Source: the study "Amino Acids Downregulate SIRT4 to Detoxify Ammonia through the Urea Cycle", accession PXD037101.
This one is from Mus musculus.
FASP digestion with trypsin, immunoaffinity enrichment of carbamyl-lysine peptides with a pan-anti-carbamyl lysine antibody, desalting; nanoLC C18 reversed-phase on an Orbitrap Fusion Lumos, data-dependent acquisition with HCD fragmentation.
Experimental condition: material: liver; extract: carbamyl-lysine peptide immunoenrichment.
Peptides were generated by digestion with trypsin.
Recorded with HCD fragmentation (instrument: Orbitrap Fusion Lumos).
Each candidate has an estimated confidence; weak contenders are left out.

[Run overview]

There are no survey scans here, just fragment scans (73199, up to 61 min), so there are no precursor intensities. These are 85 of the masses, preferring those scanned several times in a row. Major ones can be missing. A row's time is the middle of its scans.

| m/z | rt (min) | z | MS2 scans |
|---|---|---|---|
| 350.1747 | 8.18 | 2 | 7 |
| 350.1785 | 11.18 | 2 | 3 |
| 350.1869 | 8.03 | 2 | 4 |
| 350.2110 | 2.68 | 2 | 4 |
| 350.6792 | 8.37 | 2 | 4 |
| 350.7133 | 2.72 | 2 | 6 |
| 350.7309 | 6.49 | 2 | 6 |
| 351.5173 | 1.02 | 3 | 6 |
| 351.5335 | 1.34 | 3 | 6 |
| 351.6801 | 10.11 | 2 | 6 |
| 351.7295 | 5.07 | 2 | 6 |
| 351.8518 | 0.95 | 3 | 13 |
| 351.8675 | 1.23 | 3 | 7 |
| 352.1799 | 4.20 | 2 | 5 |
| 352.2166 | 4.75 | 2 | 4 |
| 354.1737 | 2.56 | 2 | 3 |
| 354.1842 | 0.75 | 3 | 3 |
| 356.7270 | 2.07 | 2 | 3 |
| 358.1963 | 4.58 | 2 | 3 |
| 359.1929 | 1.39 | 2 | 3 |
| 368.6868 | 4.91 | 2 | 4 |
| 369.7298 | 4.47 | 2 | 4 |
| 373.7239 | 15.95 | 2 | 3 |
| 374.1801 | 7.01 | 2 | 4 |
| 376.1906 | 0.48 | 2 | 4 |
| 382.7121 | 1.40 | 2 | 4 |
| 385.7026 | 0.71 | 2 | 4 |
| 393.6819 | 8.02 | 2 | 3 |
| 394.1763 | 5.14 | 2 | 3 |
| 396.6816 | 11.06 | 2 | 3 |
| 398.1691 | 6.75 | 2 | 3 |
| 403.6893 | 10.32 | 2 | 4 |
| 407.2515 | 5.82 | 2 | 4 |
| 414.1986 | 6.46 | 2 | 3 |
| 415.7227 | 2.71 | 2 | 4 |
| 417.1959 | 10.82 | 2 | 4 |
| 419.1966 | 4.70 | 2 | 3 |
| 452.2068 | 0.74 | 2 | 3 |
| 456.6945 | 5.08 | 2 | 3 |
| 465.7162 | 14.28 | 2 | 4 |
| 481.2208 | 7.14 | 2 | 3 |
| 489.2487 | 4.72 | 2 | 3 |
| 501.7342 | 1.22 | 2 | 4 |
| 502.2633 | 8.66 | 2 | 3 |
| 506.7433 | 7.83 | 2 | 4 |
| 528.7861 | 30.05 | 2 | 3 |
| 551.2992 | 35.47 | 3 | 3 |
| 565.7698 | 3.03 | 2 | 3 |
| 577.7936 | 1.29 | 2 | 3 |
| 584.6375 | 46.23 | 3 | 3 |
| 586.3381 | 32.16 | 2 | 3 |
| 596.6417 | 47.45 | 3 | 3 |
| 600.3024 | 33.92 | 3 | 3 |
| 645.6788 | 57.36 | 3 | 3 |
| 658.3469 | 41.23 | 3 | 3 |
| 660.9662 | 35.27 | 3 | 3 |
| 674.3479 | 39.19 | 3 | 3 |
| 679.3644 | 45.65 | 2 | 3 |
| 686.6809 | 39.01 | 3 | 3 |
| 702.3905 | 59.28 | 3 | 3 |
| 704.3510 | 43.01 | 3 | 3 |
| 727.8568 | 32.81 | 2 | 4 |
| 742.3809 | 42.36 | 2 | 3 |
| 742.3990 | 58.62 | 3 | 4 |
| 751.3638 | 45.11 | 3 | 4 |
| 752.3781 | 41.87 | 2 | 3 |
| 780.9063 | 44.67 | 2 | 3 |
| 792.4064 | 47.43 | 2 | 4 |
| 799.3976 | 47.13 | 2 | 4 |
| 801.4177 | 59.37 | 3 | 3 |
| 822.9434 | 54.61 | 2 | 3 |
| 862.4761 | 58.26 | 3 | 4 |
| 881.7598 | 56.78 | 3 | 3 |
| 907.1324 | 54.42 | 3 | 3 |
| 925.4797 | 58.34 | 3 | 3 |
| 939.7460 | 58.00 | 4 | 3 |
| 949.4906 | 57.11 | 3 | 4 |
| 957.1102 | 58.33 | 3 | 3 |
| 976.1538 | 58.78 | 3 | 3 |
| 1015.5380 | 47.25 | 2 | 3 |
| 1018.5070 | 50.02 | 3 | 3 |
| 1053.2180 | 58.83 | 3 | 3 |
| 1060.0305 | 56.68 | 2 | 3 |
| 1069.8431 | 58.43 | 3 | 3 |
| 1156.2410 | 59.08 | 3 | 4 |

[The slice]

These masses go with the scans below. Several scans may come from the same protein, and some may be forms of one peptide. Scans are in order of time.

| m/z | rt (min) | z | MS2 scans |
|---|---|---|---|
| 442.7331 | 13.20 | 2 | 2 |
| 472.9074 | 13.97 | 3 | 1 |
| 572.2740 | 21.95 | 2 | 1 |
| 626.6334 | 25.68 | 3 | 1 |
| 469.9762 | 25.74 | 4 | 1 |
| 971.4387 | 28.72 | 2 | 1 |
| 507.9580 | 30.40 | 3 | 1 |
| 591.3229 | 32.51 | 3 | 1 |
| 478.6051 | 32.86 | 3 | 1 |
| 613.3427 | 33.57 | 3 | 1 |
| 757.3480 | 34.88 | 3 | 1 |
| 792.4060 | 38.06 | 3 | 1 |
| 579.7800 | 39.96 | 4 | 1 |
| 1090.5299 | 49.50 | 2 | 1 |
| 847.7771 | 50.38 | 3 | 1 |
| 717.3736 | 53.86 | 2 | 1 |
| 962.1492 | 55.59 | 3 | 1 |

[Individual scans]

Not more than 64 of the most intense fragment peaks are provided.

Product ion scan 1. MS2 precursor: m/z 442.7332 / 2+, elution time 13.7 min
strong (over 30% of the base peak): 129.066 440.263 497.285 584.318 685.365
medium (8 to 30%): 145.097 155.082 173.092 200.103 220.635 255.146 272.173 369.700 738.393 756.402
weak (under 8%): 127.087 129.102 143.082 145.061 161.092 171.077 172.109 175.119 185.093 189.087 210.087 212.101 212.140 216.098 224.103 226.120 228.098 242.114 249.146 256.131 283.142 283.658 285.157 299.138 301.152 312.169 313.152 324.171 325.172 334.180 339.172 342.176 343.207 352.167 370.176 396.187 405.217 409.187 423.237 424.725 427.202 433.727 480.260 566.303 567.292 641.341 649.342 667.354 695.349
Match: GAATSGPAPR [99%]
Source protein: a variant or close relative of N-acylneuraminate cytidylyltransferase (Cmas, Q99KK2)
Peak labels: y1 = 175.12, y2 = 272.17, y3 = 343.21, y4 = 440.26, y5 = 497.29, y5 2+ = 249.15, y6 = 584.32, y7 = 685.37, y8 = 756.40, b2 = 129.07, b3 = 200.10, b4 = 301.15, y2-NH3 = 255.15, y4-NH3 = 423.24, y5-NH3 = 480.26, y6-H2O = 566.30, y6-NH3 = 567.29, y6-H2O 2+ = 283.66, y7-H2O = 667.35, y7-H2O 2+ = 334.18, y8-H2O = 738.39, y8-H2O 2+ = 369.70, y9-H2O 2+ = 405.22, b4-H2O = 283.14, b5-H2O = 370.18, a3 = 172.11, parent-H2O 2+ = 433.73, internal GP-CO = 127.09, internal AA = 143.08, internal SG = 145.06, internal AT-CO = 145.10, internal GP = 155.08, internal TS-CO = 161.09, internal TS-H2O = 171.08, internal AT = 173.09, internal TS = 189.09, internal SGP-H2O = 224.10, internal GPA = 226.12, internal SGP = 242.11, internal SGPA = 313.15

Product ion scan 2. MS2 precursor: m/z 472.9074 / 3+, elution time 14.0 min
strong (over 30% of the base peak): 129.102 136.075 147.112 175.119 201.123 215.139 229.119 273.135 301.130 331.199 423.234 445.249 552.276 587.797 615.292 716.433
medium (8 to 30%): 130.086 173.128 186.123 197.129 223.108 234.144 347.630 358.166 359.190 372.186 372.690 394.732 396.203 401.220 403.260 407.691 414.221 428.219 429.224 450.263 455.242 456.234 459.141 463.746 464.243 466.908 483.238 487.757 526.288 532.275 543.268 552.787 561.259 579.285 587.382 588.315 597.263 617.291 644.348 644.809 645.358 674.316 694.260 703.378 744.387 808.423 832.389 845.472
Match: ELAEEKREGAER [99%]
Source protein: Ferritin light chain 1 (Ftl1, P29391)
Peak labels: y1 = 175.12, y5 = 561.26, y6 2+ = 359.19, y7 = 845.47, y7 2+ = 423.23, y8 2+ = 487.76, y9 2+ = 552.28, y10 2+ = 587.80, y11 2+ = 644.35, y3-NH3 = 358.17, y7-H2O 2+ = 414.22, y9-H2O 2+ = 543.27, y10-NH3 2+ = 579.29, a2 = 215.14, parent-H2O 3+ = 466.91

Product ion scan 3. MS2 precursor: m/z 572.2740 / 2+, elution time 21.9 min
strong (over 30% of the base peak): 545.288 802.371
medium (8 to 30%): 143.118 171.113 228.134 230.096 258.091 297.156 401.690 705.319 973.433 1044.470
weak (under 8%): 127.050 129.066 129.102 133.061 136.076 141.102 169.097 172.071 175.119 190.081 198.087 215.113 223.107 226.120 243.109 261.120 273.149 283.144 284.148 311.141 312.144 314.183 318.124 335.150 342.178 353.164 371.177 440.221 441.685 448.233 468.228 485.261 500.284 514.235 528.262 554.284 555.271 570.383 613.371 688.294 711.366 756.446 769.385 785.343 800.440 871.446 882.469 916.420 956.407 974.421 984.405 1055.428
Match: VAGNPC[+57.0215]PIC[+57.0215]R [99%]
Source protein: Small ribosomal subunit protein mS40 (Mrps18b, Q99N84)
Peak labels: y1 = 175.12, y2 = 335.15, y3 = 448.23, y4 = 545.29, y5 = 705.32, y5 2+ = 353.16, y6 = 802.37, y6 2+ = 401.69, y7 = 916.42, y8 = 973.43, y9 = 1044.47, b2 = 171.11, b3 = 228.13, b4 = 342.18, y2-NH3 = 318.12, y4-NH3 = 528.26, y5-NH3 = 688.29, y6-NH3 = 785.34, y8-NH3 = 956.41, a2 = 143.12, a4 = 314.18, internal AG = 129.07, internal GN = 172.07, internal PC[+57.0215]-CO = 230.10, internal AGN = 243.11, internal PC[+57.0215] = 258.09, internal C[+57.0215]PI = 371.18, internal PC[+57.0215]PI = 468.23

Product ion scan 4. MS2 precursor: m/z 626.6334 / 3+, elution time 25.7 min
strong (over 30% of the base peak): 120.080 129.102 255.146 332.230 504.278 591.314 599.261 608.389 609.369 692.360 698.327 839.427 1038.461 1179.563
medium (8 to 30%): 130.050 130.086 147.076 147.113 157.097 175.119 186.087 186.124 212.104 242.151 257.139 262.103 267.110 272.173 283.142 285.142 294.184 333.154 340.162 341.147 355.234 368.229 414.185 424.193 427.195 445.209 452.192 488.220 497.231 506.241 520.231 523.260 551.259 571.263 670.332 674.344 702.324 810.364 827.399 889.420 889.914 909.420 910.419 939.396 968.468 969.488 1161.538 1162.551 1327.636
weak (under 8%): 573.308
Match: VGQEHFPNEFTSGDGKK with an M+1 precursor [99%]
Source protein: Beta-ureidopropionase (Upb1, Q8VC97)
Peak labels: y1 = 147.11, y3 = 332.23, y5 = 504.28, y6 = 591.31, y7 = 692.36, y8 = 839.43, y9 = 968.47, y11 = 1179.56, y16 2+ = 889.42, b2 = 157.10, b5 = 551.26, b6 = 698.33, b8 = 909.42, b9 = 1038.46, y1-NH3 = 130.09, y6-H2O = 573.31, y7-H2O = 674.34, y11-H2O = 1161.54, y11-NH3 = 1162.55, a2 = 129.10, a5 = 523.26, a6 = 670.33, internal GQ = 186.09, internal GK = 186.12, internal PN = 212.10, internal EH = 267.11, internal PNE = 341.15, internal GQEH = 452.19, Imm-F = 120.08, y16 2+ iso1 = 889.91, b8 iso1 = 910.42

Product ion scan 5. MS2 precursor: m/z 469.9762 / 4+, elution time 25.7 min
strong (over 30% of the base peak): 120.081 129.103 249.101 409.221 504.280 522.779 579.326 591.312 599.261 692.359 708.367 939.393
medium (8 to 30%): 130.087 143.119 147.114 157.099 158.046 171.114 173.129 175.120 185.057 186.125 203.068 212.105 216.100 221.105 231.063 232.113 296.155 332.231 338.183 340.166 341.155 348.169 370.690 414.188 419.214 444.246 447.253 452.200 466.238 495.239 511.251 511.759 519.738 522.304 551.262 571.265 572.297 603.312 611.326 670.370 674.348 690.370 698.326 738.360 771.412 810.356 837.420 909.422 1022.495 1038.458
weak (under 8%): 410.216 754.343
Match: VGQEHFPNEFTSGDGKK [99%]
Source protein: Beta-ureidopropionase (Upb1, Q8VC97)
Peak labels: y1 = 147.11, y3 = 332.23, y4 = 447.25, y5 = 504.28, y6 = 591.31, y6 2+ = 296.16, y7 = 692.36, b2 = 157.10, b5 = 551.26, b6 = 698.33, b8 = 909.42, b9 = 1038.46, b9 2+ = 519.74, y1-NH3 = 130.09, y7-H2O = 674.35, b6-NH3 2+ = 341.16, a2 = 129.10, Imm-F = 120.08

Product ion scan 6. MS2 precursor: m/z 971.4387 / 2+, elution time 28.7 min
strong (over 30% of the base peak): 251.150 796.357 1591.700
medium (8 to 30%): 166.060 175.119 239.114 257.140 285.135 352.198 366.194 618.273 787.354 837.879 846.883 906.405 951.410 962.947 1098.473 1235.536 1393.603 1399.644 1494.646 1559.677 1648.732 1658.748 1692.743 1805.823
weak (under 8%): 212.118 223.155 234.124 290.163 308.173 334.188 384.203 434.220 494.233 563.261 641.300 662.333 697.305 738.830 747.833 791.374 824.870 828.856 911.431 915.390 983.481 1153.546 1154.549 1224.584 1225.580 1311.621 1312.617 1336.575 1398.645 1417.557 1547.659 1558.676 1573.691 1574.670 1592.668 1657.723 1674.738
Match: HFVC[+57.0215]SSAGNAGMATAYAAR [90%]
Source protein: L-serine dehydratase/L-threonine deaminase (Sds, Q8VBT2)
Peak labels: y1 = 175.12, y9 = 911.43, y12 = 1153.55, y13 = 1224.58, y14 = 1311.62, y15 = 1398.65, y16 = 1558.68, y17 = 1657.72, b2 = 285.14, b3 = 384.20, b3-H2O = 366.19, a2 = 257.14, y12 iso1 = 1154.55, y13 iso1 = 1225.58, y14 iso1 = 1312.62

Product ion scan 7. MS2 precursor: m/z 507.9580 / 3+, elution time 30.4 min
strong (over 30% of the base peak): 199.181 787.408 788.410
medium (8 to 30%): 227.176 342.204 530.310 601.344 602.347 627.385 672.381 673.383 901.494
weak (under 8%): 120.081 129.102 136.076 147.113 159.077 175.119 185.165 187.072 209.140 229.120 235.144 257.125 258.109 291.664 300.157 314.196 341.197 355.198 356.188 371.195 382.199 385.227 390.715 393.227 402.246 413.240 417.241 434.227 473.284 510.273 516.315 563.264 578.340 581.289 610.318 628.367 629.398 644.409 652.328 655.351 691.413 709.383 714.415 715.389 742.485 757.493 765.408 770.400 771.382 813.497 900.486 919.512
Match: KHNMVVVSPILER [90%]
Source protein: Beta-ureidopropionase (Upb1, Q8VC97)
Peak labels: y1 = 175.12, y3 = 417.24, y5 = 627.39, y5 2+ = 314.20, y6 = 714.42, y7 = 813.50, b5 = 610.32, b6 = 709.38, b6 2+ = 355.20, b11-NH3 2+ = 601.34
Probably co-isolated: LLDAAGANLR (2+), giving b2 = 227.18, b3 = 342.20, y3 = 402.25, b4 = 413.24, y4 = 473.28, y5 = 530.31, y7 = 672.38, y8 = 787.41, y9 = 900.49

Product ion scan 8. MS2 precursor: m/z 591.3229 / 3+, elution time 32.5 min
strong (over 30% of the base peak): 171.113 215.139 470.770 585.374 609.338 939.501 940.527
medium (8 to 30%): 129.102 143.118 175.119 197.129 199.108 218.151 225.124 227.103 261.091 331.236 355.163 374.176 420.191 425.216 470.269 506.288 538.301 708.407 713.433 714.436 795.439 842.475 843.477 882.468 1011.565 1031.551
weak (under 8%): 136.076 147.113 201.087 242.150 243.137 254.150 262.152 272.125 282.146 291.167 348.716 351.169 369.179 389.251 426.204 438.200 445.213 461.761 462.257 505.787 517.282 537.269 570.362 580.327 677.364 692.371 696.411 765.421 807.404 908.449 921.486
Match: ELAEAVKPNYSPNIVK [90%]
Source protein: Beta-ureidopropionase (Upb1, Q8VC97)
Peak labels: y1 = 147.11, y5 = 570.36, y9 = 1031.55, y10 2+ = 580.33, y14 2+ = 765.42, b2 = 243.14, y1-H2O = 129.10, b2-H2O = 225.12, a2 = 215.14, Imm-Y = 136.08
Probably co-isolated: ELGSSVALYSR (2+), giving y1 = 175.12, y2 = 262.15, y3 = 425.22, y4 = 538.30, y5 = 609.34, y6 = 708.41, y7 = 795.44, y8 = 882.47

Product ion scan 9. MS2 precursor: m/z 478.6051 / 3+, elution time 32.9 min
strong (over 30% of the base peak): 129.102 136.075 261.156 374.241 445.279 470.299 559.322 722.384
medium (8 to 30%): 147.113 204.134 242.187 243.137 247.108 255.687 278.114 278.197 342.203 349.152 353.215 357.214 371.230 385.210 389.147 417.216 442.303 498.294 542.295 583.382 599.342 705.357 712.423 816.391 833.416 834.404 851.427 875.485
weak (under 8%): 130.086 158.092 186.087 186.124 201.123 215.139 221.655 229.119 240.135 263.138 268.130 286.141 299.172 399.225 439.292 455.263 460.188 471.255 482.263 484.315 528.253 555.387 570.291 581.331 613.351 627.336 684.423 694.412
Match: LKEVLEYNALGGK [99%]
Source protein: Farnesyl pyrophosphate synthase (Fdps, Q920E5)
Peak labels: y1 = 147.11, y2 = 204.13, y3 = 261.16, y4 = 374.24, y5 = 445.28, y6 = 559.32, y7 = 722.38, y8 = 851.43, b2 = 242.19, b3 = 371.23, b4 = 470.30, b5 = 583.38, b6 = 712.42, b7 = 875.49, y1-H2O = 129.10, y1-NH3 = 130.09, y2-H2O = 186.12, y4-NH3 = 357.21, y6-NH3 = 542.30, y7-NH3 = 705.36, y8-H2O = 833.42, y8-NH3 = 834.40, y8-H2O 2+ = 417.22, b3-H2O = 353.22, b6-H2O = 694.41, a4 = 442.30, a5 = 555.39, internal NA-CO = 158.09, internal NA = 186.09, internal EV-CO = 201.12, internal EV = 229.12, internal YN = 278.11, internal NAL = 299.17, internal EVL = 342.20, internal YNA = 349.15, Imm-Y = 136.08

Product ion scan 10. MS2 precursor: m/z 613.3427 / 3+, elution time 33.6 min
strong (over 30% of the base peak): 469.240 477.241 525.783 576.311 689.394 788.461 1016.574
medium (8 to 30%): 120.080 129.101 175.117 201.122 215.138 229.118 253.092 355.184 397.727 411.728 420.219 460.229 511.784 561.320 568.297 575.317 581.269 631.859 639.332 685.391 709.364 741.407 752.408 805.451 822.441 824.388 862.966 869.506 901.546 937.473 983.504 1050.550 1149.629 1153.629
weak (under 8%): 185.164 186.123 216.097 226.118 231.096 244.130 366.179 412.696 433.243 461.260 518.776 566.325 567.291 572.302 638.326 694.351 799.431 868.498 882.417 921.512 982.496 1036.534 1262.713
Match: LDKSQIHDIVLVGGSTR [99%]
Source protein: Heat shock cognate 71 kDa protein (Hspa8, P63017)
Peak labels: y1 = 175.12, y4 = 420.22, y5 = 477.24, y6 = 576.31, y7 = 689.39, y8 = 788.46, y9 = 901.55, y10 = 1016.57, y11 = 1153.63, y14 2+ = 741.41, y15 2+ = 805.45, y16 2+ = 862.97, b2 = 229.12, b5 = 572.30, b6 = 685.39, b7 = 822.44, b7 2+ = 411.73, b8 = 937.47, b8 2+ = 469.24, b9 = 1050.55, b9 2+ = 525.78, b10 = 1149.63, b10 2+ = 575.32, b11 = 1262.71, b11 2+ = 631.86, a2 = 201.12, internal SQ = 216.10, internal DK = 244.13, internal HD = 253.09, internal IHD = 366.18

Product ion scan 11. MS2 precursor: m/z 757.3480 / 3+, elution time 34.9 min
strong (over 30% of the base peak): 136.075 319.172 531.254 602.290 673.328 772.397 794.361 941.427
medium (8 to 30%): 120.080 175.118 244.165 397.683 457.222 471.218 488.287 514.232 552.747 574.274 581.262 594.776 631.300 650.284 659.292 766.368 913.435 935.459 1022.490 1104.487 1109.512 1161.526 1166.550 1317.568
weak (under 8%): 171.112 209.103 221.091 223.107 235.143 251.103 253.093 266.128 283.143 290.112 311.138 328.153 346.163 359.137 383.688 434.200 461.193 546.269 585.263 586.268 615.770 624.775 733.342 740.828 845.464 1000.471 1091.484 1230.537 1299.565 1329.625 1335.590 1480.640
Match: AHHDLGYFYGSSYVAAPDGSR [99%]
Source protein: Beta-ureidopropionase (Upb1, Q8VC97)
Peak labels: y1 = 175.12, y3 = 319.17, y4 = 434.20, y5 = 531.25, y5 2+ = 266.13, y6 = 602.29, y7 = 673.33, y8 = 772.40, y9 = 935.46, y10 = 1022.49, y11 = 1109.51, y12 = 1166.55, y13 = 1329.63, b2 = 209.10, b3 = 346.16, b4 = 461.19, b5 = 574.27, b6 = 631.30, b7 = 794.36, b7 2+ = 397.68, b8 = 941.43, b8 2+ = 471.22, b9 = 1104.49, b9 2+ = 552.75, b10 = 1161.53, b10 2+ = 581.26, b11 2+ = 624.78, b12 = 1335.59, y5-NH3 = 514.23, y6-NH3 = 585.26, y11-H2O 2+ = 546.27, y20-NH3 2+ = 1091.48, b3-H2O = 328.15, b11-H2O = 1230.54, b11-H2O 2+ = 615.77, b12-H2O = 1317.57, b12-H2O 2+ = 659.29, b13-H2O = 1480.64, b13-H2O 2+ = 740.83, a7 = 766.37, a8 = 913.44, internal LG = 171.11, internal GY = 221.09, internal SY-CO = 223.11, internal SY = 251.10, internal HD = 253.09, internal YF-CO = 283.14, internal YF = 311.14, Imm-F = 120.08, Imm-Y = 136.08

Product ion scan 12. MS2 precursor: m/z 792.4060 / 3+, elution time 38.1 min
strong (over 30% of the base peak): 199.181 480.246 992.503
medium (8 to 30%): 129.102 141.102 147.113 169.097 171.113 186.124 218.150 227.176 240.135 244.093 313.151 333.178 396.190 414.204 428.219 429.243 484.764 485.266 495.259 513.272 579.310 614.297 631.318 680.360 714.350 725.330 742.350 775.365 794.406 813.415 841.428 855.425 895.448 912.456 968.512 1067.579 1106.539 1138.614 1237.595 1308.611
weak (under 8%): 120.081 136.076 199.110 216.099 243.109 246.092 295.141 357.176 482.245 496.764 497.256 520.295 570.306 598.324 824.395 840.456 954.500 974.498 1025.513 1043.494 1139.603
Match: LIGDAAK[+57.0215]NQVAMNPTNTVFDAK [50%]; alternatively [+57.0215]-LIGDAAKNQVAMNPTNTVFDAK [15%]; alternatively other [35%]
Source protein: Heat shock cognate 71 kDa protein (Hspa8, P63017), if the peptide is right
Peak labels, taking the likeliest candidate: y1 = 147.11, y2 = 218.15, y3 = 333.18, y4 = 480.25, y5 = 579.31, y6 = 680.36, y7 = 794.41, y8 = 895.45, y9 = 992.50, y9 2+ = 496.76, y10 = 1106.54, y11 = 1237.60, y12 = 1308.61, b2 = 227.18, b8 = 840.46, b9 = 968.51, b9 2+ = 484.76, b10 = 1067.58, b11 = 1138.61, y1-H2O = 129.10, y9-H2O = 974.50, a2 = 199.18, internal IG = 171.11, internal TN = 216.10, internal NQ = 243.11, internal GDA = 244.09, internal MN = 246.09, internal NPT-H2O = 295.14, internal NPT = 313.15, internal IGDA = 357.18, Imm-F = 120.08, b9 2+ iso1 = 485.27

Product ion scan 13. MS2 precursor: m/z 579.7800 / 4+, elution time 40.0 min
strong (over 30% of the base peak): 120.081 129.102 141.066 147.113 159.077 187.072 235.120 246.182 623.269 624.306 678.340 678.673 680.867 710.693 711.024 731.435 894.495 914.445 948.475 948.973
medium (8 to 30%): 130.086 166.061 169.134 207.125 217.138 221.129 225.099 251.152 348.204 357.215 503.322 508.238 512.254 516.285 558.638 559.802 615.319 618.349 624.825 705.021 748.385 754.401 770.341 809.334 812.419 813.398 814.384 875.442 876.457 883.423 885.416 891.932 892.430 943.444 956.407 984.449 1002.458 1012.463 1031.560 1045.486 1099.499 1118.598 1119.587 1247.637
Match: ADPHLC[+57.0215]DFLESHYLDKEVK [99%]
Source protein: a variant or close relative of Ferritin light chain 1 (Ftl1, P29391)
Peak labels: y1 = 147.11, y2 = 246.18, y4 = 503.32, y5 = 618.35, y6 = 731.44, y7 = 894.50, y8 = 1031.56, y8 2+ = 516.29, y9 = 1118.60, y9 2+ = 559.80, y10 = 1247.64, y11 2+ = 680.87, y12 2+ = 754.40, y14 2+ = 891.93, y15 2+ = 948.48, y16 3+ = 678.34, y17 3+ = 710.69, b2 = 187.07, b7 = 809.33, b8 = 956.41, y1-H2O = 129.10, y1-NH3 = 130.09, y3-H2O = 357.22, y10-H2O 2+ = 615.32, y14-NH3 2+ = 883.42, a2 = 159.08, internal PH-CO = 207.13, internal SH = 225.10, internal PH = 235.12, internal HL = 251.15, internal PHL = 348.20, internal PHLC[+57.0215] = 508.24, internal PHLC[+57.0215]D = 623.27, internal PHLC[+57.0215]DF = 770.34, Imm-F = 120.08, y16 3+ iso1 = 678.67, y17 3+ iso1 = 711.02, y14 2+ iso1 = 892.43, y15 2+ iso1 = 948.97

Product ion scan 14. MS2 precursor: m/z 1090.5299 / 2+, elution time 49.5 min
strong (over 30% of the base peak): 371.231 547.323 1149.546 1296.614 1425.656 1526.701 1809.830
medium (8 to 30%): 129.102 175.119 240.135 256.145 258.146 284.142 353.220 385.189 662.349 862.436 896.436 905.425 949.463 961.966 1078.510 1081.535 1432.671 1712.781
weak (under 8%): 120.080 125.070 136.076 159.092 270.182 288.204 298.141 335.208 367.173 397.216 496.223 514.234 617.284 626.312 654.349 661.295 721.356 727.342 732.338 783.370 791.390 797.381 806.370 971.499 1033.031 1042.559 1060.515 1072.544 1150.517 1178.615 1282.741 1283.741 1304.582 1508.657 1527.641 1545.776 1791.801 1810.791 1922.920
Match: EKLPWTEFAESAEDGLTTR [99%]
Source protein: Beta-ureidopropionase (Upb1, Q8VC97)
Peak labels: y1 = 175.12, y5 = 547.32, y6 = 662.35, y7 = 791.39, y8 = 862.44, y9 = 949.46, y10 = 1078.51, y11 = 1149.55, y12 = 1296.61, y13 = 1425.66, y14 = 1526.70, y15 = 1712.78, y16 = 1809.83, y16 2+ = 905.43, y17 = 1922.92, y17 2+ = 961.97, b2 = 258.15, b3 = 371.23, b2-H2O = 240.14, b3-H2O = 353.22, parent-H2O 2+ = 1081.54, internal PW-CO = 256.15, internal PW = 284.14, internal PWT = 385.19, internal PWTE = 514.23, internal PWTEFA = 732.34, Imm-F = 120.08, Imm-W = 159.09

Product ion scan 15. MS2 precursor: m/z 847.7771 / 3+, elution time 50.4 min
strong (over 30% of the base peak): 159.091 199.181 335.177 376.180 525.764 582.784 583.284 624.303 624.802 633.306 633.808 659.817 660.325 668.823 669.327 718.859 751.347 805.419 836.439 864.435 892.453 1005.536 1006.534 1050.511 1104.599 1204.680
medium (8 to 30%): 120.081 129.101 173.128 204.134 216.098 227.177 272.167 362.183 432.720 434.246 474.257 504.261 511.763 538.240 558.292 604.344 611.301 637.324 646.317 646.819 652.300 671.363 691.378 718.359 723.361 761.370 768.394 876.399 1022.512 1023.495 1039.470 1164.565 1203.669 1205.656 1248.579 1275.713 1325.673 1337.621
Match: DREHGGVLWNTAVVISNSGLVMGK with an M+2 precursor [99%]
Source protein: Beta-ureidopropionase (Upb1, Q8VC97)
Peak labels: y2 = 204.13, y3 = 335.18, y4 = 434.25, y6 = 604.34, y7 = 691.38, y8 = 805.42, y9 = 892.45, y10 = 1005.54, y11 = 1104.60, y12 = 1203.67, b4 = 538.24, b7 = 751.35, b7 2+ = 376.18, b8 = 864.44, b8 2+ = 432.72, b9 = 1050.51, b9 2+ = 525.76, b10 = 1164.57, b10 2+ = 582.78, b11 2+ = 633.31, b12 2+ = 668.82, b13 2+ = 718.36, y1-H2O = 129.10, b11-NH3 = 1248.58, b11-H2O 2+ = 624.30, b11-NH3 2+ = 624.80, b12-H2O 2+ = 659.82, a8 = 836.44, a9 = 1022.51, internal NT = 216.10, Imm-W = 159.09, b10 2+ iso1 = 583.28, b11 2+ iso1 = 633.81, b12-H2O 2+ iso1 = 660.33, b12 2+ iso1 = 669.33, b13 2+ iso1 = 718.86, y10 iso1 = 1006.53, y12 iso1 = 1204.68

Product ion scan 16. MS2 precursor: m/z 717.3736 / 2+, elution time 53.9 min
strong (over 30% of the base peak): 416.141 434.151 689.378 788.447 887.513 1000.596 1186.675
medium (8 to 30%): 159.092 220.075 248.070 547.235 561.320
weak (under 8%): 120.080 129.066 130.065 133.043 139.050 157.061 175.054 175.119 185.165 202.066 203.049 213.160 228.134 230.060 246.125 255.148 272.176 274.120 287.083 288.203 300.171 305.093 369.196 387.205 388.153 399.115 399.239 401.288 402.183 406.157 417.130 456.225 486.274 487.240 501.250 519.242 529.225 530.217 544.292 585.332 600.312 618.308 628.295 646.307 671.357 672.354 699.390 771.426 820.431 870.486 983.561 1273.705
Match: C[+57.0215]SWLVVQC[+57.0215]LLR [99%]
Source protein: Farnesyl pyrophosphate synthase (Fdps, Q920E5)
Peak labels: y1 = 175.12, y2 = 288.20, y3 = 401.29, y4 = 561.32, y5 = 689.38, y6 = 788.45, y7 = 887.51, y8 = 1000.60, y9 = 1186.68, y10 = 1273.71, b2 = 248.07, b3 = 434.15, b4 = 547.24, b5 = 646.31, y4-NH3 = 544.29, y5-NH3 = 672.35, y6-NH3 = 771.43, y7-NH3 = 870.49, y8-NH3 = 983.56, y9-NH3 2+ = 585.33, b2-H2O = 230.06, b3-H2O = 416.14, b4-H2O = 529.23, b5-H2O = 628.30, a1 = 133.04, a2 = 220.08, a3 = 406.16, a4 = 519.24, a5 = 618.31, internal LV-CO = 185.17, internal LV = 213.16, internal VQ = 228.13, internal SW-CO = 246.13, internal WL-CO = 272.18, internal SW = 274.12, internal WL = 300.17, internal SWL = 387.21, internal WLV = 399.24, internal QC[+57.0215]L = 402.18, internal SWLV = 486.27, internal VQC[+57.0215]L = 501.25, Imm-W = 159.09

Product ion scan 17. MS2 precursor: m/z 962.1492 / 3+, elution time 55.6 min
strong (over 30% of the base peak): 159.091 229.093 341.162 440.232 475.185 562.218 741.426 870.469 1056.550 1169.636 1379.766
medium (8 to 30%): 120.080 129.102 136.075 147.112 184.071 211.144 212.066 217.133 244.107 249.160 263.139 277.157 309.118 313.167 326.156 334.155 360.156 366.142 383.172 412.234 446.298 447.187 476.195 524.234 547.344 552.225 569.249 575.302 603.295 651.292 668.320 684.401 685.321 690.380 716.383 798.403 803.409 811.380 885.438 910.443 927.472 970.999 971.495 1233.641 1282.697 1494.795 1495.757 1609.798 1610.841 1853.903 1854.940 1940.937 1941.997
Match: NNPGWVYISPFDDPLIWEGHTSLVK [99%]
Source protein: L-serine dehydratase/L-threonine deaminase (Sds, Q8VBT2)
Peak labels: y1 = 147.11, y4 = 446.30, y5 = 547.34, y6 = 684.40, y7 = 741.43, y8 = 870.47, y9 = 1056.55, y10 = 1169.64, y11 = 1282.70, y12 = 1379.77, y12 2+ = 690.38, y13 = 1494.80, y14 = 1609.80, y16 2+ = 927.47, y17 = 1940.94, y17 2+ = 971.00, b2 = 229.09, b4 = 383.17, b5 = 569.25, b6 = 668.32, y1-H2O = 129.10, b2-NH3 = 212.07, b3-NH3 = 309.12, b4-NH3 = 366.14, b5-NH3 = 552.23, b6-NH3 = 651.29, internal PL = 211.14, internal GW = 244.11, internal YI-CO = 249.16, internal VY = 263.14, internal YI = 277.16, internal PGW = 341.16, internal PFD = 360.16, internal PGWV = 440.23, internal SPFD = 447.19, internal PFDD = 475.19, internal PGWVY = 603.30, internal PFDDPL = 685.32, Imm-F = 120.08, Imm-Y = 136.08, Imm-W = 159.09, y17 2+ iso1 = 971.50

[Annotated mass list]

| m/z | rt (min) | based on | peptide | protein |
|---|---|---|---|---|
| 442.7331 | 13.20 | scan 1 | GAATSGPAPR | a variant or close relative of Cmas |
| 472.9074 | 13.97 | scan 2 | ELAEEKREGAER | Ftl1 |
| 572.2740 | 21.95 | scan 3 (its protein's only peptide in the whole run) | VAGNPC[+57.0215]PIC[+57.0215]R | Mrps18b (rests on one peptide) |
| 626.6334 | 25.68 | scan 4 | VGQEHFPNEFTSGDGKK with an M+1 precursor | Upb1 |
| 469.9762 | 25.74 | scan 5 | VGQEHFPNEFTSGDGKK | Upb1 |
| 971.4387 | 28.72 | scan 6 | HFVC[+57.0215]SSAGNAGMATAYAAR | Sds |
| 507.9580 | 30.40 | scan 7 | KHNMVVVSPILER | Upb1 |
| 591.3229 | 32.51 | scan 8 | ELAEAVKPNYSPNIVK | Upb1 |
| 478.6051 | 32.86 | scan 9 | LKEVLEYNALGGK | Fdps |
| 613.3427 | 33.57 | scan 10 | LDKSQIHDIVLVGGSTR | Hspa8 |
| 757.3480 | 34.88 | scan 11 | AHHDLGYFYGSSYVAAPDGSR | Upb1 |
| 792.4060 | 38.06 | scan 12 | LIGDAAK[+57.0215]NQVAMNPTNTVFDAK (uncertain) | Hspa8, if the peptide is right |
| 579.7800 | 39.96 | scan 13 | ADPHLC[+57.0215]DFLESHYLDKEVK | a variant or close relative of Ftl1 |
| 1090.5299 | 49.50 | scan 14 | EKLPWTEFAESAEDGLTTR | Upb1 |
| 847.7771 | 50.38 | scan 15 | DREHGGVLWNTAVVISNSGLVMGK with an M+2 precursor | Upb1 |
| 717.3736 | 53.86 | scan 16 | C[+57.0215]SWLVVQC[+57.0215]LLR | Fdps |
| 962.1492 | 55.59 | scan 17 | NNPGWVYISPFDDPLIWEGHTSLVK | Sds |

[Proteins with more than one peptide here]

- Scans 2 and 13: 2 peptides of Ferritin light chain 1 (Ftl1, P29391) or of its close relatives.
- Scans 4, 5, 7, 8, 11, 14 and 15: 6 peptides of Beta-ureidopropionase (Upb1, Q8VC97). These scans cover residues 131-149, 157-193, 289-326 and 368-383 of its 393 residues.
- Scans 6 and 17: 2 peptides of L-serine dehydratase/L-threonine deaminase (Sds, Q8VBT2). These scans cover residues 59-77 and 126-150 of its 327 residues.
- Scans 9 and 16: 2 peptides of Farnesyl pyrophosphate synthase (Fdps, Q920E5). These scans cover residues 45-57 and 267-277 of its 353 residues.